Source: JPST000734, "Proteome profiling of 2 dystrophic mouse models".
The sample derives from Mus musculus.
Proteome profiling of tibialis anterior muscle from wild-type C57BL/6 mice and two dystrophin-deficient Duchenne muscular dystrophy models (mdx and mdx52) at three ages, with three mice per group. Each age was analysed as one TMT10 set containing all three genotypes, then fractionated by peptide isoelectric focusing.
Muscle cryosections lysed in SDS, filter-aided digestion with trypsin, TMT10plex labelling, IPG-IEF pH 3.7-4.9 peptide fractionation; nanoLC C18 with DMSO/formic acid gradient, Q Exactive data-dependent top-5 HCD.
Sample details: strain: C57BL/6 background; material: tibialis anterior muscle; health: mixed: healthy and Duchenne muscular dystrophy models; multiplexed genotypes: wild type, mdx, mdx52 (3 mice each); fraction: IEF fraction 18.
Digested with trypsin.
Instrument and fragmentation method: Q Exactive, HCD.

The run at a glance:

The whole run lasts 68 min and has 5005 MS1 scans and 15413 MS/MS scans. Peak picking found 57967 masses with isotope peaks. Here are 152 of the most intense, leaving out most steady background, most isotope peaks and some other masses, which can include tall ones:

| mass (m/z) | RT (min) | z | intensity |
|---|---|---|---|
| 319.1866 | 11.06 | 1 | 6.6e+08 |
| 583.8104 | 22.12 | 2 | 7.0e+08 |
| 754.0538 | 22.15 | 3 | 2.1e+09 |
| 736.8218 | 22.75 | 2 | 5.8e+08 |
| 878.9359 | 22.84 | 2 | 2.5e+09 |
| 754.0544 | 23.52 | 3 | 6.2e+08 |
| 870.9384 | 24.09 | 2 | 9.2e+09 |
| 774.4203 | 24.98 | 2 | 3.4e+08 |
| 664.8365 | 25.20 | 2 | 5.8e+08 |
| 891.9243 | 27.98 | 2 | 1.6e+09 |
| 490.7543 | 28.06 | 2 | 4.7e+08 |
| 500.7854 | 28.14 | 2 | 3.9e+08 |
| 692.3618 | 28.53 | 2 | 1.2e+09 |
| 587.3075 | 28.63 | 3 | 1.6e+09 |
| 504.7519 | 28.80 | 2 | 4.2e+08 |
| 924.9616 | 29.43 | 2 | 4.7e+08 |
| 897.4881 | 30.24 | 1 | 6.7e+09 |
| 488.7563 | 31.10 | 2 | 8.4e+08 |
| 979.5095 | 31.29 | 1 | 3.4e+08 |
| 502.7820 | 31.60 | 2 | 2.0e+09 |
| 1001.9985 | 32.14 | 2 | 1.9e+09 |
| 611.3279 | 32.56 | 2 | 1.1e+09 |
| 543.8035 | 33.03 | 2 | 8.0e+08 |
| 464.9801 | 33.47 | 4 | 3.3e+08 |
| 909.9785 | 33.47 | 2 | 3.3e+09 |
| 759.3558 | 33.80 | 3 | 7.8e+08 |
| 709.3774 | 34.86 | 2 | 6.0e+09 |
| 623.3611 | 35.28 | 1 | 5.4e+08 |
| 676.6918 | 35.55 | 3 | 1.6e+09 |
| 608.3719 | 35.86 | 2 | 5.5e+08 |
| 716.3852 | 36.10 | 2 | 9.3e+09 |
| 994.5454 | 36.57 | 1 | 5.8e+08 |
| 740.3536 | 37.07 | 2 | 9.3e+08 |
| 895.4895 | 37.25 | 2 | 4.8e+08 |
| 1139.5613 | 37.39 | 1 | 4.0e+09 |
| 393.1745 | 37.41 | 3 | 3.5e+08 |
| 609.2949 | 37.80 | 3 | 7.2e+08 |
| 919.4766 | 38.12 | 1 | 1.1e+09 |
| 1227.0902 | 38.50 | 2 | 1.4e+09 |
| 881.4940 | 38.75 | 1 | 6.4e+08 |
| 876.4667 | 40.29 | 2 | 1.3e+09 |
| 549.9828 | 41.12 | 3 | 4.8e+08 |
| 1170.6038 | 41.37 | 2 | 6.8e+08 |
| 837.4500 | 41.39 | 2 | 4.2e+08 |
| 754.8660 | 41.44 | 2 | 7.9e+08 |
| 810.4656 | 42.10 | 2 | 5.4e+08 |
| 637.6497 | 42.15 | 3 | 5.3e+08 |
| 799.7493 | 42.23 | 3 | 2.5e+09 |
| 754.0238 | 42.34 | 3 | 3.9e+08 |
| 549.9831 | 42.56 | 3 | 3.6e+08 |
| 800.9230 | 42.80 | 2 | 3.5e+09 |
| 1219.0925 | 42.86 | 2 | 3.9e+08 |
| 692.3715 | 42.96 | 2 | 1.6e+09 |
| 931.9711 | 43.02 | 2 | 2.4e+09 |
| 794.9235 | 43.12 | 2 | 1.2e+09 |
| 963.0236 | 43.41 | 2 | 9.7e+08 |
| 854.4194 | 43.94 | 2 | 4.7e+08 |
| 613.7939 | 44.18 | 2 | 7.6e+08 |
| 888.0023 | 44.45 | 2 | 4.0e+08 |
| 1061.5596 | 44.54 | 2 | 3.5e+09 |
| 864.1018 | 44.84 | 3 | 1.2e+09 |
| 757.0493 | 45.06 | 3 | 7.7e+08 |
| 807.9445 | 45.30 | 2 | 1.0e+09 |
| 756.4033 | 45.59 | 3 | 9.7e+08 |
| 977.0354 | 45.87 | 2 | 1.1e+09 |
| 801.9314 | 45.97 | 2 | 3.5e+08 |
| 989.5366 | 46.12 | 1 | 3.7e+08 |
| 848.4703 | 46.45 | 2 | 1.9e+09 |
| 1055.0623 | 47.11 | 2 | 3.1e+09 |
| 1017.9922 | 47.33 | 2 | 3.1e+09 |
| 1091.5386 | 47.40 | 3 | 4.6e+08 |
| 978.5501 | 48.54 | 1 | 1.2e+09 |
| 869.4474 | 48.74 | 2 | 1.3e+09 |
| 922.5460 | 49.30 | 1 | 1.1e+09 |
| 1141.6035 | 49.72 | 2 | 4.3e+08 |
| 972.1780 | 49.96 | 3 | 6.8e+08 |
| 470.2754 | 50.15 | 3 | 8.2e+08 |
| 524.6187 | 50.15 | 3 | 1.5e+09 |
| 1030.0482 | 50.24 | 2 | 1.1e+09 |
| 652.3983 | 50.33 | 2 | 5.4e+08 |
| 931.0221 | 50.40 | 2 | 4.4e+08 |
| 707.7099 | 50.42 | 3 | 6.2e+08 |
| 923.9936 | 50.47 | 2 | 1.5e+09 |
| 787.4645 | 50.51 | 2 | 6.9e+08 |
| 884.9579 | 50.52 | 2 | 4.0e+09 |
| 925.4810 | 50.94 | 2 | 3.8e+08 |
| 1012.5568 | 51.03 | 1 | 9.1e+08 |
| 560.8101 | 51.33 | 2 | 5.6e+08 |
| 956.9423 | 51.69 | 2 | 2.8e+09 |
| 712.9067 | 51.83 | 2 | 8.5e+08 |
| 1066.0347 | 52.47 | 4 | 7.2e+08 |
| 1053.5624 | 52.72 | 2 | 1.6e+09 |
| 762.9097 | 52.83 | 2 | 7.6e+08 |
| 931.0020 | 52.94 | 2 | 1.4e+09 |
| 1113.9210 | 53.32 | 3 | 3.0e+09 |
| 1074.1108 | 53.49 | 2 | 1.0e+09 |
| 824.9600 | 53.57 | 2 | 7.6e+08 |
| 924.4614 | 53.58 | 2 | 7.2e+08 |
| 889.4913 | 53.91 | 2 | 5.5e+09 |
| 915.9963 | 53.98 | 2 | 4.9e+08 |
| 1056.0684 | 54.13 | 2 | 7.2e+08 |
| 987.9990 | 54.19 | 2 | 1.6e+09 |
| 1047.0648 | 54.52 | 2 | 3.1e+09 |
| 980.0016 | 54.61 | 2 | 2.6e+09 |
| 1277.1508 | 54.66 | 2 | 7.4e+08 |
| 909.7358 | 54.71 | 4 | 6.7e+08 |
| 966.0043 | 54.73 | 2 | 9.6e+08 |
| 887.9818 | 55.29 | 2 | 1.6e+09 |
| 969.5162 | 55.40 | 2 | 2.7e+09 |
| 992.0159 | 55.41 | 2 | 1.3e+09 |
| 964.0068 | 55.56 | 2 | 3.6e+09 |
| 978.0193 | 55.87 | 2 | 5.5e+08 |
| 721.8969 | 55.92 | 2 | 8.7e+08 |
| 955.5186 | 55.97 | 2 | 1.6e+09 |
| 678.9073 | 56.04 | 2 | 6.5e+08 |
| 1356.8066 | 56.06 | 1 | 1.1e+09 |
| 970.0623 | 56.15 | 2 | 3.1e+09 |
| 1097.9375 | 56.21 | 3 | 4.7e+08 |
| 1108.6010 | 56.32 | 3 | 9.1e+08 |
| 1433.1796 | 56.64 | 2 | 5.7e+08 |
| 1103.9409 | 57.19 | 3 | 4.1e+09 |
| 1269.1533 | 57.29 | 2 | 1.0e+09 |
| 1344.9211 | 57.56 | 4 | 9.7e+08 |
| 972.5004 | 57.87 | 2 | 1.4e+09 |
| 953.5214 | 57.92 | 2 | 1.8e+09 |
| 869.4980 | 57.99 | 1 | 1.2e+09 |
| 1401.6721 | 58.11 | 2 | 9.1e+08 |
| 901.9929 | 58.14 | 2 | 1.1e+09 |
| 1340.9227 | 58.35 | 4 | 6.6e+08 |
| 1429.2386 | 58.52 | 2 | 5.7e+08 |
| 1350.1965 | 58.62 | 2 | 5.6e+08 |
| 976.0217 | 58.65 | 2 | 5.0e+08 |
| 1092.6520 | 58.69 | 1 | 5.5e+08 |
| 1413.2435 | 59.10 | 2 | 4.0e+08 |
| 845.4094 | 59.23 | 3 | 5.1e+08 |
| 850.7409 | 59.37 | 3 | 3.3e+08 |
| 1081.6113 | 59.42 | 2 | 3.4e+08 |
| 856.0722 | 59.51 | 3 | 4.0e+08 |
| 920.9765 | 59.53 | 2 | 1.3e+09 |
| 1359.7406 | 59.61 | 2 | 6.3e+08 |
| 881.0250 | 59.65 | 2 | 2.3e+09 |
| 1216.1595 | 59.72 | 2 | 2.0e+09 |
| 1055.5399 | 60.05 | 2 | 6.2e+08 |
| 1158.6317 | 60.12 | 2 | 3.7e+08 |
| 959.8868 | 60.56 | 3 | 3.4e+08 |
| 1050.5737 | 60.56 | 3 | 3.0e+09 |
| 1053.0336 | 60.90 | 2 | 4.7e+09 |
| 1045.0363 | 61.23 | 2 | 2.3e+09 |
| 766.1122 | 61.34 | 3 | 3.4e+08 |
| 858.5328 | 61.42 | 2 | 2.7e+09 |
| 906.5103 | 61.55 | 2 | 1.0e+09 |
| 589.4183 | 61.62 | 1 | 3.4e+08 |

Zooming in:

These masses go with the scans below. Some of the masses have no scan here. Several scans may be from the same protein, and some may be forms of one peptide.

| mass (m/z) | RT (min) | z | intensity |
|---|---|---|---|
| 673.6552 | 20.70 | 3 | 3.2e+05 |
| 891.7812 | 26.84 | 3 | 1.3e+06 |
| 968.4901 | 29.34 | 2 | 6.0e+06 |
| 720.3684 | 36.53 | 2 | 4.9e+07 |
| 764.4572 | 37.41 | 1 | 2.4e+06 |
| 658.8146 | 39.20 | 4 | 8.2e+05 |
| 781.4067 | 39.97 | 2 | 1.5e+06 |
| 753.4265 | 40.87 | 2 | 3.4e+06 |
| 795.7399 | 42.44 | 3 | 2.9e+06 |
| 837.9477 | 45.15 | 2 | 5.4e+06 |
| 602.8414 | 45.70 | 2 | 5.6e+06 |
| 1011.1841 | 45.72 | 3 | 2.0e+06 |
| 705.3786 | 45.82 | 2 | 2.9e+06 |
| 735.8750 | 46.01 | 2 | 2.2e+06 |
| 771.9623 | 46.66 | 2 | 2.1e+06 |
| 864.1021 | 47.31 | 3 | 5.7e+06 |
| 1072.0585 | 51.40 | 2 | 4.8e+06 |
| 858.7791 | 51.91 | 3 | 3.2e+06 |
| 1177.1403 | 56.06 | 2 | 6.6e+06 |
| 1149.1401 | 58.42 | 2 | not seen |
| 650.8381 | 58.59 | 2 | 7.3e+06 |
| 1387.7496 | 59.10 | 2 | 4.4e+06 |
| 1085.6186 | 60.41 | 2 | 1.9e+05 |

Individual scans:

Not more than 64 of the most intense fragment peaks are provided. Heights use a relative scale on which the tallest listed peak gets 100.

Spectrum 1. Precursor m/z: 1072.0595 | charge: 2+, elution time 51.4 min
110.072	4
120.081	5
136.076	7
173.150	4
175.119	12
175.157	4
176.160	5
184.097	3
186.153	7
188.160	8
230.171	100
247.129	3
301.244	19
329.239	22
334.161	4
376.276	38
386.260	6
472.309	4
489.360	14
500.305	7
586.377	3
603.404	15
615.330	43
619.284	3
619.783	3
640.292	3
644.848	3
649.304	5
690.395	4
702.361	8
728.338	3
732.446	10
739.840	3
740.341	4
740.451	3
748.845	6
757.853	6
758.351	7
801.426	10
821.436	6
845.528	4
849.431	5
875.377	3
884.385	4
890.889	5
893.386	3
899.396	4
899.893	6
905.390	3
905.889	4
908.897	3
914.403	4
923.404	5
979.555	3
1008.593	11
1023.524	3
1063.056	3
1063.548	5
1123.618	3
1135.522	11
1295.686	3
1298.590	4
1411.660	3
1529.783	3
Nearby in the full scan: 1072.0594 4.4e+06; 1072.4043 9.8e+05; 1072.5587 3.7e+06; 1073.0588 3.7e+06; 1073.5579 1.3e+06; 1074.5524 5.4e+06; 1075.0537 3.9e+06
Top hit: [TMT6plex]-VGNDSFGNDYIENLK[TMT6plex] (confidence 0.99)
Annotation: y1 (376.276); y2 (489.360); y3 (603.404); y4 (732.446); y5 (845.528); y6 (1008.593); y7 (1123.618); b1 (329.239); b2 (386.260); b3 (500.305); b4 (615.330); b5 (702.361); b6 (849.431); b9 (1135.522); b10 (1298.590); b11 (1411.660); y3-NH3 (586.377); a1 (301.244); a3 (472.309); a6 (821.436); prec-H2O++ (1063.056); prec-NH3++ (1063.548); F immonium (120.081); Y immonium (136.076); whole tag (230.171)

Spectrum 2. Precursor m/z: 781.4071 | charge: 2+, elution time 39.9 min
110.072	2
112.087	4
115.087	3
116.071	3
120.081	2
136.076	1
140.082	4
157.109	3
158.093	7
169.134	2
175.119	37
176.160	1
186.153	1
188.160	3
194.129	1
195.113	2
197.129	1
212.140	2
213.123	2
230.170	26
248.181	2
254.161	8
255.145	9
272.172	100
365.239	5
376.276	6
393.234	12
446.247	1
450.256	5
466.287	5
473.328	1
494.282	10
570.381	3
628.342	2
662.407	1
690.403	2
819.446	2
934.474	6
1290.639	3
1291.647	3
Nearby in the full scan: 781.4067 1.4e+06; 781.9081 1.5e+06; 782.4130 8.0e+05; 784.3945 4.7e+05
Top hit: [TMT6plex]-YTPVEDLQDPR (confidence 0.99)
Annotation: y1 (175.119); y2 (272.172); y5 (628.342); b1 (393.234); b2 (494.282); b4 (690.403); b5 (819.446); b6 (934.474); b9 (1290.639); y1-H2O (157.109); y1-NH3 (158.093); y2-H2O (254.161); y2-NH3 (255.145); a1 (365.239); a2 (466.287); a4 (662.407); internal-PV-CO (169.134); internal-PV (197.129); R-NH3 immonium (112.087); Y immonium (136.076); whole tag (230.170); b9 13C (1291.647)

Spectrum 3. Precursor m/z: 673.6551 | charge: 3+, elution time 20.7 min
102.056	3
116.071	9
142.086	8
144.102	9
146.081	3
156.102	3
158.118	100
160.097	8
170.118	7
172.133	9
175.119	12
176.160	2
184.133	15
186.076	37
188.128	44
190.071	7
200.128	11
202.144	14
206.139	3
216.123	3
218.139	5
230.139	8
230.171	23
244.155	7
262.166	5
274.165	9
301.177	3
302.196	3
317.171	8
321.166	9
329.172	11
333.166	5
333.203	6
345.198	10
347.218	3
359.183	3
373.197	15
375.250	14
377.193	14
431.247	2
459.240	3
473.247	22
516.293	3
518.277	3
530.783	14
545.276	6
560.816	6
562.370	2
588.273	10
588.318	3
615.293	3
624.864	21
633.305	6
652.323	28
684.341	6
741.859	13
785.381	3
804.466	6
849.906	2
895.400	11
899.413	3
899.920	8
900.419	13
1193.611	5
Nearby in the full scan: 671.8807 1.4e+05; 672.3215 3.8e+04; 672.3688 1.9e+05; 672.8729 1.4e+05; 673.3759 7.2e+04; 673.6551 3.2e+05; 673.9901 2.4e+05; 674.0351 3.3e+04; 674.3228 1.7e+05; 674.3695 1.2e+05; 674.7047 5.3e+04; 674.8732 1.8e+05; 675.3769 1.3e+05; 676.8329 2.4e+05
Top hit: [TMT6plex]-DNSSFDK[TMT6plex]DDSQM[Oxidation]R (confidence 0.85); alternatively something else (confidence 0.15)
Annotation: y1 (175.119); b1 (345.198); b2 (459.240); b4 (633.305); b6 (895.400); b8++ (684.341); b9++ (741.859); b10++ (785.381); y4-CH4SO (473.247); y5-CH4SO (588.273); b4-H2O (615.293); a2 (431.247); a3 (518.277); prec-CH4SO+++ (652.323); whole tag (230.171)

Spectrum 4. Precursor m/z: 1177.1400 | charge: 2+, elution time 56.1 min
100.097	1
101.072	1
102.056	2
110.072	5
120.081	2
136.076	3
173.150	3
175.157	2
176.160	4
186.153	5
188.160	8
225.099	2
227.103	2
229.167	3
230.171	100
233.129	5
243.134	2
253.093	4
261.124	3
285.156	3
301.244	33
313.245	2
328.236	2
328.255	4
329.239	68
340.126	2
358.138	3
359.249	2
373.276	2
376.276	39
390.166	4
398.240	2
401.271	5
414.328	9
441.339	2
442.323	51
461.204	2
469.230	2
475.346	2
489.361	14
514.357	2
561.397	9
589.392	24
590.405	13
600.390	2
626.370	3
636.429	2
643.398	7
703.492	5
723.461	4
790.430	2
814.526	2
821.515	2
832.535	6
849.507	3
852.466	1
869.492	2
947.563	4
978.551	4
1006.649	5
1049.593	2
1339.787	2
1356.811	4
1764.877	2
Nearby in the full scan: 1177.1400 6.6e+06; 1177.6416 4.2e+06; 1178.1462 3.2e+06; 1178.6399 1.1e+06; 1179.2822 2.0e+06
Top hit: [TMT6plex]-VIFPYEAQNDDELTIK[TMT6plex] (confidence 0.99)
Annotation: y1 (376.276); y2 (489.361); y3 (590.405); y4 (703.492); y5 (832.535); y6 (947.563); y13 (1764.877); b1 (329.239); b2 (442.323); b3 (589.392); b5 (849.507); b6 (978.551); b7 (1049.593); y1-NH3 (359.249); y5-H2O (814.526); a1 (301.244); a2 (414.328); a3 (561.397); a5 (821.515); internal-PY-CO (233.129); internal-EL (243.134); internal-PY (261.124); internal-QND (358.138); internal-PYE (390.166); internal-PYEA (461.204); Q immonium (101.072); E immonium (102.056); F immonium (120.081); Y immonium (136.076); whole tag (230.171)

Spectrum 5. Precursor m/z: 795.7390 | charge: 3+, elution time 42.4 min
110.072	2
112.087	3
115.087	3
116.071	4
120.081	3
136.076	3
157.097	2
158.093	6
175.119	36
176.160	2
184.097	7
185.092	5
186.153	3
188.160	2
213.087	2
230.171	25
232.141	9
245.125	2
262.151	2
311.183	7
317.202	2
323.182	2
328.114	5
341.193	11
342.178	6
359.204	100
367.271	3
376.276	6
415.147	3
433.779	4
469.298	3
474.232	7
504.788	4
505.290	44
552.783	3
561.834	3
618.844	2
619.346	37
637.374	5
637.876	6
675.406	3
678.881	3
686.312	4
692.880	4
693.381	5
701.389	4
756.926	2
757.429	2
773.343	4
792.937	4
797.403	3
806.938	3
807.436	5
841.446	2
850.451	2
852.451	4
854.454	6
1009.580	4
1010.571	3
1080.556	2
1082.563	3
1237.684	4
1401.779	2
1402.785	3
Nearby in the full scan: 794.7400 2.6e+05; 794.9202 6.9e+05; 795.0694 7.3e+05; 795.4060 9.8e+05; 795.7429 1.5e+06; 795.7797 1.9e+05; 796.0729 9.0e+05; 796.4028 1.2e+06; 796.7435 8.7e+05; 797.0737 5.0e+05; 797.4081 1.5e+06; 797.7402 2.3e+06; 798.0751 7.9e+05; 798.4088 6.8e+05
Top hit: [TMT6plex]-SGK[TMT6plex]YDLDFK[Succinyl]SPDDPSR (confidence 0.90)
Annotation: y1 (175.119); y2 (262.151); y3 (359.204); y4 (474.232); y6 (686.312); y7 (773.343); b1 (317.202); b5 (1009.580); b5++ (505.290); b6++ (561.834); b7 (1237.684); b7++ (619.346); b8++ (692.880); b9++ (806.938); b10++ (850.451); y1-NH3 (158.093); y2-NH3 (245.125); y3-H2O (341.193); y3-NH3 (342.178); b10-H2O++ (841.446); internal-SP-CO (157.097); internal-SP (185.092); internal-PD (213.087); internal-PDD (328.114); internal-SPDD (415.147); internal-GK[TMT6plex]YD (693.381); R-NH3 immonium (112.087); F immonium (120.081); Y immonium (136.076); whole tag (230.171); b9++ 13C (807.436)

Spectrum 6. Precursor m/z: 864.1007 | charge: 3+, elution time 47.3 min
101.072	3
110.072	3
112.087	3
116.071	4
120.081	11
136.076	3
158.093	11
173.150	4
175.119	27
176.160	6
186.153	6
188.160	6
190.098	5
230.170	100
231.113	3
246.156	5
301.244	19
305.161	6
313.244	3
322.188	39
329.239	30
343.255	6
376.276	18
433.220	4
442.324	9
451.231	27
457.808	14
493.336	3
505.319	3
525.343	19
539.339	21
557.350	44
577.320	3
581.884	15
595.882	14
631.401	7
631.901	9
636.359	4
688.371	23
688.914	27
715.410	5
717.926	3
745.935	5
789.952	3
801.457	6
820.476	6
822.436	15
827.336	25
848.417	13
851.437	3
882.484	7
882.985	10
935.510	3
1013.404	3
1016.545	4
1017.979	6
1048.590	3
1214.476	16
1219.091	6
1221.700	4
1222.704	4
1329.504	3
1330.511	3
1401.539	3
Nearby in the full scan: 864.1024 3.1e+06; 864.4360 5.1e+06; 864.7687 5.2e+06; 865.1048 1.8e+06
Top hit: [TMT6plex]-VIDK[TMT6plex]YLADGGSADTC[Carbamidomethyl]DEFR (confidence 0.99)
Annotation: y1 (175.119); y2 (322.188); y3 (451.231); y6 (827.336); y8 (1013.404); y11 (1214.476); y12 (1329.504); b1 (329.239); b2 (442.324); b3 (557.350); b4++ (457.808); b5++ (539.339); b6++ (595.882); b7++ (631.401); b8++ (688.914); b10++ (745.935); b13++ (882.484); y1-NH3 (158.093); y2-NH3 (305.161); y3-H2O (433.220); a1 (301.244); internal-DK[TMT6plex]Y (636.359); R-NH3 immonium (112.087); F immonium (120.081); Y immonium (136.076); whole tag (230.170); b7++ 13C (631.901); b13++ 13C (882.985); y12 13C (1330.511)

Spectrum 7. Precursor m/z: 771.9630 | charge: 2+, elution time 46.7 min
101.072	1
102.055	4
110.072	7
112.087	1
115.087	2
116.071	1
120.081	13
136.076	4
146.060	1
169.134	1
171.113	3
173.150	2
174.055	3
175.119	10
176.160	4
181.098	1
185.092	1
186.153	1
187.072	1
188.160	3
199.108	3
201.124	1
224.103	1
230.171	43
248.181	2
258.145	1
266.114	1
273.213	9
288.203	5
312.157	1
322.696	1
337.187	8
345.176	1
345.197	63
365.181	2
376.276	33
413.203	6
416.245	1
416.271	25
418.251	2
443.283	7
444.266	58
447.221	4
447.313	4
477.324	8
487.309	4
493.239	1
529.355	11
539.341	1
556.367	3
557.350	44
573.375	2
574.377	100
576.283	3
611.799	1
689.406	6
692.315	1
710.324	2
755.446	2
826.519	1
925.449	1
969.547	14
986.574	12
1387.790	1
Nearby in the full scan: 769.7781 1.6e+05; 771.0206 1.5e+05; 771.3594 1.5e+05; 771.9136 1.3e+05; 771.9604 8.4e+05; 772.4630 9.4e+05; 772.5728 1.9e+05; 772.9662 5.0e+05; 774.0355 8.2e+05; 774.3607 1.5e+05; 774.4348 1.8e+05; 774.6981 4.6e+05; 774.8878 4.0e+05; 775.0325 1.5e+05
Top hit: [TMT6plex]-DVLPTVDPTK[TMT6plex] (confidence 0.99)
Annotation: y1 (376.276); y2 (477.324); y3 (574.377); y4 (689.406); y7 (986.574); b1 (345.197); b2 (444.266); b3 (557.350); b5 (755.446); b7 (969.547); y3-H2O (556.367); b3-H2O (539.341); a2 (416.271); a3 (529.355); internal-PT-CO (171.113); internal-PT-H2O (181.098); internal-PT (199.108); internal-TV (201.124); internal-VDP (312.157); internal-PTVD (413.203); whole tag (230.171)

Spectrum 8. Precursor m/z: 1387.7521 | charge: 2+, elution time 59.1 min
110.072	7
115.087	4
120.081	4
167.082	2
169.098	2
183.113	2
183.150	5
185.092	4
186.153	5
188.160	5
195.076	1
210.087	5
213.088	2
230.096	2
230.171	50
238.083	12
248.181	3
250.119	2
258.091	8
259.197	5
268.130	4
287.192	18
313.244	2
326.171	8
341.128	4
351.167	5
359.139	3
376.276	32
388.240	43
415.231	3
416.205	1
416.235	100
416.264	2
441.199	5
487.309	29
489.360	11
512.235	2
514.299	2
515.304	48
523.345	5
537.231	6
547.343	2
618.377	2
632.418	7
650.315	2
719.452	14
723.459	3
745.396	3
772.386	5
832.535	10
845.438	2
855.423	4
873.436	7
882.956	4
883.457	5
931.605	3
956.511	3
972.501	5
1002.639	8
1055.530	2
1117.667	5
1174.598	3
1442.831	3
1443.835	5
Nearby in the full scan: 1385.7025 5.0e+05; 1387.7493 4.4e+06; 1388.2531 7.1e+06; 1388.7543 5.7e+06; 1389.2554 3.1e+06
Top hit: [TMT6plex]-GEVPC[Carbamidomethyl]TVTTASPLDDAVLSE[Methyl]LK[TMT6plex] (confidence 0.90)
Annotation: y1 (376.276); y2 (489.360); y3 (632.418); y4 (719.452); y5 (832.535); y6 (931.605); y7 (1002.639); y8 (1117.667); y11 (1442.831); b1 (287.192); b2 (416.235); b3 (515.304); b5 (772.386); b6 (873.436); b7 (972.501); b9 (1174.598); b6-H2O (855.423); a1 (259.197); a2 (388.240); a3 (487.309); a6 (845.438); internal-SP-H2O (167.082); internal-SP (185.092); internal-PC[Carbamidomethyl]-CO (230.096); internal-PC[Carbamidomethyl] (258.091); internal-EVP (326.171); internal-PC[Carbamidomethyl]T-H2O (341.128); internal-PC[Carbamidomethyl]T (359.139); internal-PLDD (441.199); internal-PLDDA (512.235); whole tag (230.171)

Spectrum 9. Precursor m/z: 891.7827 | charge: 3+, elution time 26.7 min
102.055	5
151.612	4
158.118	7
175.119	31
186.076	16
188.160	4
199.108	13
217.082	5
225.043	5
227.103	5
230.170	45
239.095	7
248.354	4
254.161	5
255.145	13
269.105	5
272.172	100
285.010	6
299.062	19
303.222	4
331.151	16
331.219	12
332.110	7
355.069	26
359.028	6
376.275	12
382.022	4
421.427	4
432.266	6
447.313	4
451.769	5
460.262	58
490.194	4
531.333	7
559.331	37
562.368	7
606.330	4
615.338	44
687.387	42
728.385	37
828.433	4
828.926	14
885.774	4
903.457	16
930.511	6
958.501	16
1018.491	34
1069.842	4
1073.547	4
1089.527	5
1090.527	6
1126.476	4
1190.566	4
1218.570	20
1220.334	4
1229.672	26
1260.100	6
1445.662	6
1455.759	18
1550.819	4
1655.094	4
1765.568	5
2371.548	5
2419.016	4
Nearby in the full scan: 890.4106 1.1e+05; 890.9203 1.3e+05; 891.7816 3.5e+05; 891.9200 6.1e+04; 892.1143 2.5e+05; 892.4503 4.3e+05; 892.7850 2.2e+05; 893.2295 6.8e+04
Top hit: [TMT6plex]-TEVQTDDAEPEPTESK[TMT6plex]GEPR (confidence 0.99)
Annotation: y1 (175.119); y2 (272.172); y6++ (451.769); y9 (1229.672); y9++ (615.338); y11 (1455.759); y11++ (728.385); y13++ (828.433); b1 (331.219); b2 (460.262); b3 (559.331); b4 (687.387); b6 (903.457); b7 (1018.491); b8 (1089.527); b9 (1218.570); y2-H2O (254.161); y2-NH3 (255.145); y9-H2O++ (606.330); a1 (303.222); a2 (432.266); a3 (531.333); prec-H2O+++ (885.774); internal-PT (199.108); internal-TD (217.082); internal-EP (227.103); internal-TDD (332.110); E immonium (102.055); whole tag (230.170); b8 13C (1090.527)

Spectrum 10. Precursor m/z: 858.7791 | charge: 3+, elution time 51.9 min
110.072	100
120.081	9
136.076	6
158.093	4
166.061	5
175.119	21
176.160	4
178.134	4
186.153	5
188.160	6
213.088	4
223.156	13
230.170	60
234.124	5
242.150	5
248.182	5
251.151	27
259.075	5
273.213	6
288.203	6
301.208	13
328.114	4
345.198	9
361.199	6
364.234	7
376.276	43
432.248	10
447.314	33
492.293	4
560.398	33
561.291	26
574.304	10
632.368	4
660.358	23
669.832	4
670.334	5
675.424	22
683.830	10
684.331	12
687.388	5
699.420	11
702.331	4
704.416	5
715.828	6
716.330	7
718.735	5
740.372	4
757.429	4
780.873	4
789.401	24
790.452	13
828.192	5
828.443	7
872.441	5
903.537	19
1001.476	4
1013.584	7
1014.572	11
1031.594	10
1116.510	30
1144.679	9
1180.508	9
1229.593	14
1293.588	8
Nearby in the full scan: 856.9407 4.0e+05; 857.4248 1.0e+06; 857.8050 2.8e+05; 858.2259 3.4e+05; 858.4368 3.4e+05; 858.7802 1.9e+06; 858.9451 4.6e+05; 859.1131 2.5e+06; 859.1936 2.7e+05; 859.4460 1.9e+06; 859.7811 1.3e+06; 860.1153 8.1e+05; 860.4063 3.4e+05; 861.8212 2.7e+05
Top hit: [TMT6plex]-AMEVEM[Oxidation]EDLHLQIDDIAK[TMT6plex] (confidence 0.99)
Annotation: y1 (376.276); y2 (447.314); y3 (560.398); y4 (675.424); y5 (790.452); y6 (903.537); y7 (1031.594); y8 (1144.679); b1 (301.208); b2 (432.248); b3 (561.291); b4 (660.358); b5 (789.401); b8 (1180.508); b9 (1293.588); b10++ (715.828); y7-H2O (1013.584); y7-NH3 (1014.572); y9-H2O++ (632.368); b6-CH4SO (872.441); b7-CH4SO (1001.476); b8-CH4SO (1116.510); b9-CH4SO (1229.593); a1 (273.213); internal-LH-CO (223.156); internal-LQ (242.150); internal-LH (251.151); internal-LHL (364.234); internal-LHLQ (492.293); H immonium (110.072); whole tag (230.170); b10++ 13C (716.330)

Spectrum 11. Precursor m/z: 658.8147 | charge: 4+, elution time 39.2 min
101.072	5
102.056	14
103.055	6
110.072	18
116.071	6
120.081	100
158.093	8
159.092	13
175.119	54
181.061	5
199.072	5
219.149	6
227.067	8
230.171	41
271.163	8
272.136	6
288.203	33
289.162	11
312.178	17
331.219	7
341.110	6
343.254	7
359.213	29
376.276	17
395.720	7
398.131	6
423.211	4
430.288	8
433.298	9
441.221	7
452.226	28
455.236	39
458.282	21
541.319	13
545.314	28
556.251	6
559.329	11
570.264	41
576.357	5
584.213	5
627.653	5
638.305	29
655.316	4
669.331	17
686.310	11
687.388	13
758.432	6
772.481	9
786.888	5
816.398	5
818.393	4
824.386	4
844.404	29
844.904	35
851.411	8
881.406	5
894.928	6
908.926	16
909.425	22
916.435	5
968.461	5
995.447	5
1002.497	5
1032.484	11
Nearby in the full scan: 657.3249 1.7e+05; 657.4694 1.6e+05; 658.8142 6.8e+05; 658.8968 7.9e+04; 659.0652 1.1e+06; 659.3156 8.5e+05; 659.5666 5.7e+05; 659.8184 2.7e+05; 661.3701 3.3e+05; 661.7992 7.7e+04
Top hit: [TMT6plex]-EVTQAEDDRELGDEFVD[Methyl]EHR (confidence 0.45); alternatively [TMT6plex]-EVTQAEDDRELGDEFVDE[Methyl]HR (confidence 0.40)
Positional isomers that this scan does not fully resolve.
Annotation for the leading candidate: y1 (175.119); y2 (312.178); y3 (441.221); y4 (570.264); y5 (669.331); y6 (816.398); b1 (359.213); b2 (458.282); b3 (559.329); b4 (687.388); b5 (758.432); b7 (1002.497); b12++ (786.888); b13++ (844.404); b14++ (908.926); y1-NH3 (158.093); y3-H2O (423.211); b3-H2O (541.319); a1 (331.219); a2 (430.288); internal-DR (272.136); Q immonium (101.072); E immonium (102.056); H immonium (110.072); F immonium (120.081); whole tag (230.171); b13++ 13C (844.904); b14++ 13C (909.425)

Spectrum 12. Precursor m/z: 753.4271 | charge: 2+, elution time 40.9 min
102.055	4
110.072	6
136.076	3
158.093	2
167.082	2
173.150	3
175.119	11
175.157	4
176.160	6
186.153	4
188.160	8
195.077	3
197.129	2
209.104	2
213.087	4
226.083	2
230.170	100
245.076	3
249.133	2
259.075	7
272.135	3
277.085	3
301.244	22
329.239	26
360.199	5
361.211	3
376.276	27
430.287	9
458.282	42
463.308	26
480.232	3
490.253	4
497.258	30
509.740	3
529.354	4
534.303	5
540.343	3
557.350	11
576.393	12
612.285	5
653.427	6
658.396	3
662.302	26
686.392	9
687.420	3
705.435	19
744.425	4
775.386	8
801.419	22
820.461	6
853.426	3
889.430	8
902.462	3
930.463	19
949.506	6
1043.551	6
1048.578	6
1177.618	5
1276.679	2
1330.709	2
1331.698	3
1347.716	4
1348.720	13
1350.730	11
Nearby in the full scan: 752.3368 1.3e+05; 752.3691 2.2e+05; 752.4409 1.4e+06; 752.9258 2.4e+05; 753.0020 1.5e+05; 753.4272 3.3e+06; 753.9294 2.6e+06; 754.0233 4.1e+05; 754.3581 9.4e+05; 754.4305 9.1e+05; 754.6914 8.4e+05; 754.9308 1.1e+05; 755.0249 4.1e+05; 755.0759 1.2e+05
Top hit: [TMT6plex]-VEVEDEISK[TMT6plex] (confidence 0.99)
Annotation: y1 (376.276); y2 (463.308); y3 (576.393); y4 (705.435); y5 (820.461); y6 (949.506); y7 (1048.578); y8 (1177.618); b1 (329.239); b2 (458.282); b3 (557.350); b4 (686.392); b5 (801.419); b6 (930.463); b7 (1043.551); y4-H2O (687.420); a1 (301.244); a2 (430.287); a3 (529.354); a4 (658.396); a6 (902.462); prec-H2O++ (744.425); internal-ED (245.076); E immonium (102.055); whole tag (230.170)

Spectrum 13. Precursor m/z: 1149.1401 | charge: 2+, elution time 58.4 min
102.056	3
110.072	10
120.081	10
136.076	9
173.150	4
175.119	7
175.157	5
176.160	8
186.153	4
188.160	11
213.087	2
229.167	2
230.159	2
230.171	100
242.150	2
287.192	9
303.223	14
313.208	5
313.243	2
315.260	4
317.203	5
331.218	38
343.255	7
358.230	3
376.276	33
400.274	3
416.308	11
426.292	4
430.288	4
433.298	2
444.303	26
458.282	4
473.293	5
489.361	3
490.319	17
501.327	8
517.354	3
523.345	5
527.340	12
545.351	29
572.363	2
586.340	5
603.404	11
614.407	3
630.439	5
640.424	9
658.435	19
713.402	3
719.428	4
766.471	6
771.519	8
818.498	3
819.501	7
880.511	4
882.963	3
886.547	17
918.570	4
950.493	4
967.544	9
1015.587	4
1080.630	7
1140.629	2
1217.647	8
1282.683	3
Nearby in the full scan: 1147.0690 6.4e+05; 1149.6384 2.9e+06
Top hit: [TMT6plex]-TITLLDESDISNYLNK[TMT6plex] (confidence 0.99)
Annotation: y1 (376.276); y2 (490.319); y3 (603.404); y4 (766.471); y5 (880.511); y6 (967.544); y7 (1080.630); y9 (1282.683); b1 (331.218); b2 (444.303); b3 (545.351); b4 (658.435); b5 (771.519); b6 (886.547); b7 (1015.587); b9 (1217.647); y2-NH3 (473.293); b2-H2O (426.292); b3-H2O (527.340); b4-H2O (640.424); a1 (303.223); a2 (416.308); a3 (517.354); a4 (630.439); prec-NH3++ (1140.629); E immonium (102.056); Y immonium (136.076); whole tag (230.171)

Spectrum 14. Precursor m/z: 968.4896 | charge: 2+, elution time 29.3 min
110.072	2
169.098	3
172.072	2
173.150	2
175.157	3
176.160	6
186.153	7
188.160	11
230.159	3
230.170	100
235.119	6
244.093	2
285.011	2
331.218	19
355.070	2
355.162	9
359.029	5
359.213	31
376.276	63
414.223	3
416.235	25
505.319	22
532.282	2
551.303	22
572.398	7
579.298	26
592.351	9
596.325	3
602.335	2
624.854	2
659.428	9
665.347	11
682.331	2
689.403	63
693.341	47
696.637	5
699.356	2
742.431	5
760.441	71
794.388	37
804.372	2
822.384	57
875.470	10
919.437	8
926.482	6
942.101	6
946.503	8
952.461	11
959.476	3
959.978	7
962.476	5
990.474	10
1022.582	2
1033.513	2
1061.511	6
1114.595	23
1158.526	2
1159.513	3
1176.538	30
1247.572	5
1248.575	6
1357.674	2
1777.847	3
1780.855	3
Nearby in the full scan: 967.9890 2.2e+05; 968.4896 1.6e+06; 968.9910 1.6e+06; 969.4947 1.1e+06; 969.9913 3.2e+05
Top hit: [TMT6plex]-EGYNEPAADAPSEK[TMT6plex] (confidence 0.99)
Annotation: y1 (376.276); y2 (505.319); y3 (592.351); y4 (689.403); y5 (760.441); y6 (875.470); y7 (946.503); y9 (1114.595); y11 (1357.674); b1 (359.213); b2 (416.235); b3 (579.298); b4 (693.341); b5 (822.384); b6 (919.437); b7 (990.474); b8 (1061.511); b9 (1176.538); b10 (1247.572); y5-H2O (742.431); b5-H2O (804.372); b9-H2O (1158.526); b9-NH3 (1159.513); a1 (331.218); a3 (551.303); a4 (665.347); a5 (794.388); a7 (962.476); a8 (1033.513); prec-H2O++ (959.476); prec-NH3++ (959.978); internal-PA (169.098); internal-NE (244.093); internal-PAAD (355.162); whole tag (230.170); b10 13C (1248.575)

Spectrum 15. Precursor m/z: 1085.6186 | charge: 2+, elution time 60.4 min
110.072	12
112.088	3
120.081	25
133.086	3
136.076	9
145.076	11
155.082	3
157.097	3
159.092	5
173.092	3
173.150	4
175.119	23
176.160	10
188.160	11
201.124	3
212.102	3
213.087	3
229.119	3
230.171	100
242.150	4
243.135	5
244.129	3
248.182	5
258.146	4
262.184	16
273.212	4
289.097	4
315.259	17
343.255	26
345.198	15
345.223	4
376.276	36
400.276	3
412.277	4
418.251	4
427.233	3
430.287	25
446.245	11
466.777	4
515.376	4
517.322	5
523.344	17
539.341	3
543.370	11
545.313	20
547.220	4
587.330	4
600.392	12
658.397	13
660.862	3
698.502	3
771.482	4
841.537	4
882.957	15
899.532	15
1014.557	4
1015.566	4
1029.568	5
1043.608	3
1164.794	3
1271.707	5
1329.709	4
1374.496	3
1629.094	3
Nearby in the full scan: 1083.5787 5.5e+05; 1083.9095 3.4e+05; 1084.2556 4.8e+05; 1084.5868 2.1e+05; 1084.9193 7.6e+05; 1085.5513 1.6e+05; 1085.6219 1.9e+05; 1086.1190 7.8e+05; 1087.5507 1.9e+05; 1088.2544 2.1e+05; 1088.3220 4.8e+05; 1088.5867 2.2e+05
Top hit: [TMT6plex]-LSIGLQSLDDAELQLLGR (confidence 0.99)
Annotation: y1 (175.119); y3 (345.223); y8 (899.532); y9 (1014.557); y12 (1329.709); b1 (343.255); b2 (430.287); b3 (543.370); b4 (600.392); b6 (841.537); b10 (1271.707); b2-H2O (412.277); a1 (315.259); a3 (515.376); internal-SIG (258.146); R-NH3 immonium (112.088); whole tag (230.171); y9 13C (1015.566)

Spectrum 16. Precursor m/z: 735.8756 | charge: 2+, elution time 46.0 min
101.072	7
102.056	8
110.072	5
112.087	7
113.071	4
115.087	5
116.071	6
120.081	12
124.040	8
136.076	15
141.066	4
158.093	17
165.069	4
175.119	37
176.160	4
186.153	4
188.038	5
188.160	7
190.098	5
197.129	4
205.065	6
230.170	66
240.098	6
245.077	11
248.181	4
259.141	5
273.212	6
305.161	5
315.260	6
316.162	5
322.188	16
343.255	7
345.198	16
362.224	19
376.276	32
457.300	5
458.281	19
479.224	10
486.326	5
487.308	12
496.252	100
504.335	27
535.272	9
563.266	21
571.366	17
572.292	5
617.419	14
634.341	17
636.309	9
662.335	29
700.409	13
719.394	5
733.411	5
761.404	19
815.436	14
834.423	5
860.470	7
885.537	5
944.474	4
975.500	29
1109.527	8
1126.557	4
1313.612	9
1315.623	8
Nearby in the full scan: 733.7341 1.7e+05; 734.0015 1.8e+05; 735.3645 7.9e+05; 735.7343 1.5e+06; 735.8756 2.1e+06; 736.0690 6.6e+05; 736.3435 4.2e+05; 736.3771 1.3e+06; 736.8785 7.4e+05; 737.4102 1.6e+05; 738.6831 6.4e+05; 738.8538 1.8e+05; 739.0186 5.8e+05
Top hit: [TMT6plex]-DW[Dioxidation]VVVDYGTR (confidence 0.90)
Annotation: y1 (175.119); y4 (496.252); y9 (1126.557); b1 (345.198); b2 (563.266); b3 (662.335); b4 (761.404); b5 (860.470); b6 (975.500); y1-NH3 (158.093); y2-NH3 (259.141); y3-NH3 (316.162); y4-NH3 (479.224); y9-NH3 (1109.527); a2 (535.272); a3 (634.341); a4 (733.411); R-NH3 immonium (112.087); Y immonium (136.076); whole tag (230.170)

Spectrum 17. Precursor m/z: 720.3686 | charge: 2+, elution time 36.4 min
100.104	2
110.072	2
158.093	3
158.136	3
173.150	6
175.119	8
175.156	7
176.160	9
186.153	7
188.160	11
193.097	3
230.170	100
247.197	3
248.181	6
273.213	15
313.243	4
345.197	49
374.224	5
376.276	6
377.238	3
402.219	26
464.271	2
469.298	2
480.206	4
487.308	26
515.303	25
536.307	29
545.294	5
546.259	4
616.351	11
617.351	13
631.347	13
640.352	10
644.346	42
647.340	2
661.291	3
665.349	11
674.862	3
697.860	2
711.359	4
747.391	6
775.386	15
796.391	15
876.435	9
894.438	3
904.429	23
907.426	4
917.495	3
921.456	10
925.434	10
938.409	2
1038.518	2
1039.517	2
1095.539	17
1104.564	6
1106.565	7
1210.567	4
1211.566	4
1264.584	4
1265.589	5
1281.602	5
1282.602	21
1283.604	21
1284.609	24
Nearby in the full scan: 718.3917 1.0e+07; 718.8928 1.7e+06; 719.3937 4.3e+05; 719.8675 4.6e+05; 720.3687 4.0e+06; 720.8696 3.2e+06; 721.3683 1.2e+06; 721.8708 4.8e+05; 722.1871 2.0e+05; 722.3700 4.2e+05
Top hit: [TMT6plex]-DGLEMEK[TMT6plex]C[Carbamidomethyl] (confidence 0.99)
Annotation: y2 (536.307); y3 (665.349); y4 (796.391); y5 (925.434); y6 (1038.518); y7 (1095.539); b1 (345.197); b2 (402.219); b3 (515.303); b4 (644.346); b5 (775.386); b6 (904.429); b7++ (631.347); y3-H2O (647.340); y5-H2O (907.426); a2 (374.224); a3 (487.308); a4 (616.351); a5 (747.391); a6 (876.435); prec-H2O++ (711.359); whole tag (230.170); y6 13C (1039.517)

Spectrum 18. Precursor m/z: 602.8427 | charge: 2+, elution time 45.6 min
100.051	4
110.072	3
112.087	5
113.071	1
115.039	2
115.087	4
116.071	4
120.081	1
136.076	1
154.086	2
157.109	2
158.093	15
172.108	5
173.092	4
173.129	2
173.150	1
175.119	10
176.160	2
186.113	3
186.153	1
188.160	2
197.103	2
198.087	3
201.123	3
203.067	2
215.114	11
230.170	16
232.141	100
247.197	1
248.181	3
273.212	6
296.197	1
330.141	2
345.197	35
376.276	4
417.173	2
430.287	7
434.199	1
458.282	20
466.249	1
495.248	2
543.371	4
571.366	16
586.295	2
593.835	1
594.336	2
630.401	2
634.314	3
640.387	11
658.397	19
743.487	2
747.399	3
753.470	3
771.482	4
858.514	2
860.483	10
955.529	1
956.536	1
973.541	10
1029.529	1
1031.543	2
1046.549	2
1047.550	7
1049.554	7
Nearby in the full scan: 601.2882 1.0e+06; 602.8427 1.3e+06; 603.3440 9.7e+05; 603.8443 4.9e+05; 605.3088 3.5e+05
Top hit: [TMT6plex]-DLLSISDGR (confidence 0.99)
Annotation: y1 (175.119); y2 (232.141); y4 (434.199); y6 (634.314); y7 (747.399); y8 (860.483); b1 (345.197); b2 (458.282); b3 (571.366); b4 (658.397); b5 (771.482); b6 (858.514); b7 (973.541); y1-H2O (157.109); y1-NH3 (158.093); y2-NH3 (215.114); y3-NH3 (330.141); y4-NH3 (417.173); b4-H2O (640.387); b5-H2O (753.470); b7-H2O (955.529); a2 (430.287); a3 (543.371); a4 (630.401); a5 (743.487); prec-H2O++ (593.835); internal-LS-CO (173.129); internal-LS (201.123); internal-SD (203.067); R-NH3 immonium (112.087); whole tag (230.170); prec-H2O++ 13C (594.336); b7-H2O 13C (956.536)

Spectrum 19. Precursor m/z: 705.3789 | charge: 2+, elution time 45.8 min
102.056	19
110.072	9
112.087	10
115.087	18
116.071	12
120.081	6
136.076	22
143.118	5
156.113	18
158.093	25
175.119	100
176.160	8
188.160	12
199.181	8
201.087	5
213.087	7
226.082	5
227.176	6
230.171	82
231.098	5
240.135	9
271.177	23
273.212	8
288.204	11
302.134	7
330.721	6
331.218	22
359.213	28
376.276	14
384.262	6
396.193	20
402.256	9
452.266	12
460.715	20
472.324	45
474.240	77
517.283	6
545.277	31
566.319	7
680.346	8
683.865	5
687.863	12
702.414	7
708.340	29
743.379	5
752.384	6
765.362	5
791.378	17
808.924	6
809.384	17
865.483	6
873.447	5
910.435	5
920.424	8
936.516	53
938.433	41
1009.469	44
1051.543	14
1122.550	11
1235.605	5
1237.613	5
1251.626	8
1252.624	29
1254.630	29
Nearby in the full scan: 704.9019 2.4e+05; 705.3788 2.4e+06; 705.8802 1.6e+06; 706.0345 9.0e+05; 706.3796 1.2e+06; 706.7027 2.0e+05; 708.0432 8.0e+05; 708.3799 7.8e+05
Top hit: [TMT6plex]-EDAYTEALLR (confidence 0.99)
Annotation: y1 (175.119); y2 (288.204); y4 (472.324); y6 (702.414); y7 (865.483); y8 (936.516); y9 (1051.543); b1 (359.213); b2 (474.240); b3 (545.277); b4 (708.340); b5 (809.384); b6 (938.433); b7 (1009.469); b8 (1122.550); y1-NH3 (158.093); y2-NH3 (271.177); y3-NH3 (384.262); b5-H2O (791.378); b6-H2O (920.424); a1 (331.218); a3 (517.283); a4 (680.346); a6 (910.435); internal-LL-CO (199.181); internal-EA (201.087); internal-TE-H2O (213.087); internal-LL (227.176); internal-TE (231.098); internal-TEA (302.134); E immonium (102.056); R-NH3 immonium (112.087); Y immonium (136.076); whole tag (230.171)

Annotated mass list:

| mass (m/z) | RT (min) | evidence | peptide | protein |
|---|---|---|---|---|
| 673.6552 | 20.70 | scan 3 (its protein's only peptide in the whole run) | [TMT6plex]-DNSSFDK[TMT6plex]DDSQM[Oxidation]R | R3hdm1 (rests on one peptide) |
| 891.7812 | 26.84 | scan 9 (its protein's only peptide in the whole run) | [TMT6plex]-TEVQTDDAEPEPTESK[TMT6plex]GEPR | Crebbp (rests on one peptide) |
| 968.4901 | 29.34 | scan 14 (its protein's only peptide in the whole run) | [TMT6plex]-EGYNEPAADAPSEK[TMT6plex] | Ubr3 (rests on one peptide) |
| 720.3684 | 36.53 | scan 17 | [TMT6plex]-DGLEMEK[TMT6plex]C[Carbamidomethyl] | Tpt1 |
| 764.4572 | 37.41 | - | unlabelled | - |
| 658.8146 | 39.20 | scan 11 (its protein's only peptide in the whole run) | [TMT6plex]-EVTQAEDDRELGDEFVD[Methyl]EHR (site uncertain) | Fsd2 (rests on one peptide) |
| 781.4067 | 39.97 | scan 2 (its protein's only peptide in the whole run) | [TMT6plex]-YTPVEDLQDPR | Setd1a (rests on one peptide) |
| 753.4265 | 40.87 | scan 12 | [TMT6plex]-VEVEDEISK[TMT6plex] | Myom3 |
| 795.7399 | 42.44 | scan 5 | [TMT6plex]-SGK[TMT6plex]YDLDFK[Succinyl]SPDDPSR | Eno1 |
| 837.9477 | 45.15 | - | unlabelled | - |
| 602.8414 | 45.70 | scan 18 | [TMT6plex]-DLLSISDGR | Mlf1 |
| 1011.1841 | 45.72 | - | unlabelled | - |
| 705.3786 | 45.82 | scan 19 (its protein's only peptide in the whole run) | [TMT6plex]-EDAYTEALLR | Khnyn (rests on one peptide) |
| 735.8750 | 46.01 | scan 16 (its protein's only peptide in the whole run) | [TMT6plex]-DW[Dioxidation]VVVDYGTR | Man2a1 (rests on one peptide) |
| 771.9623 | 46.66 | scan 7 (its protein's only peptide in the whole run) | [TMT6plex]-DVLPTVDPTK[TMT6plex] | Fam177a1 (rests on one peptide) |
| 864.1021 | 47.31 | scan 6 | [TMT6plex]-VIDK[TMT6plex]YLADGGSADTC[Carbamidomethyl]DEFR | Ankrd2 |
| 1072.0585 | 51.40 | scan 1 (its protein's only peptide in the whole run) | [TMT6plex]-VGNDSFGNDYIENLK[TMT6plex] | Rbks (rests on one peptide) |
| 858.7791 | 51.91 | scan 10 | [TMT6plex]-AMEVEM[Oxidation]EDLHLQIDDIAK[TMT6plex] | Myo18a |
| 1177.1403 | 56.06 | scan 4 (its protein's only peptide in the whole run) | [TMT6plex]-VIFPYEAQNDDELTIK[TMT6plex] | Sh3kbp1 (rests on one peptide) |
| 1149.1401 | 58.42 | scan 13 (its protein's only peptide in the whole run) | [TMT6plex]-TITLLDESDISNYLNK[TMT6plex] | Prkdc (rests on one peptide) |
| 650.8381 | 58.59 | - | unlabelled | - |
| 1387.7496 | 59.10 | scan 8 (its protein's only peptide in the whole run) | [TMT6plex]-GEVPC[Carbamidomethyl]TVTTASPLDDAVLSE[Methyl]LK[TMT6plex] | Atp5po (rests on one peptide) |
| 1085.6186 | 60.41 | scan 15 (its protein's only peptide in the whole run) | [TMT6plex]-LSIGLQSLDDAELQLLGR | Rsad1 (rests on one peptide) |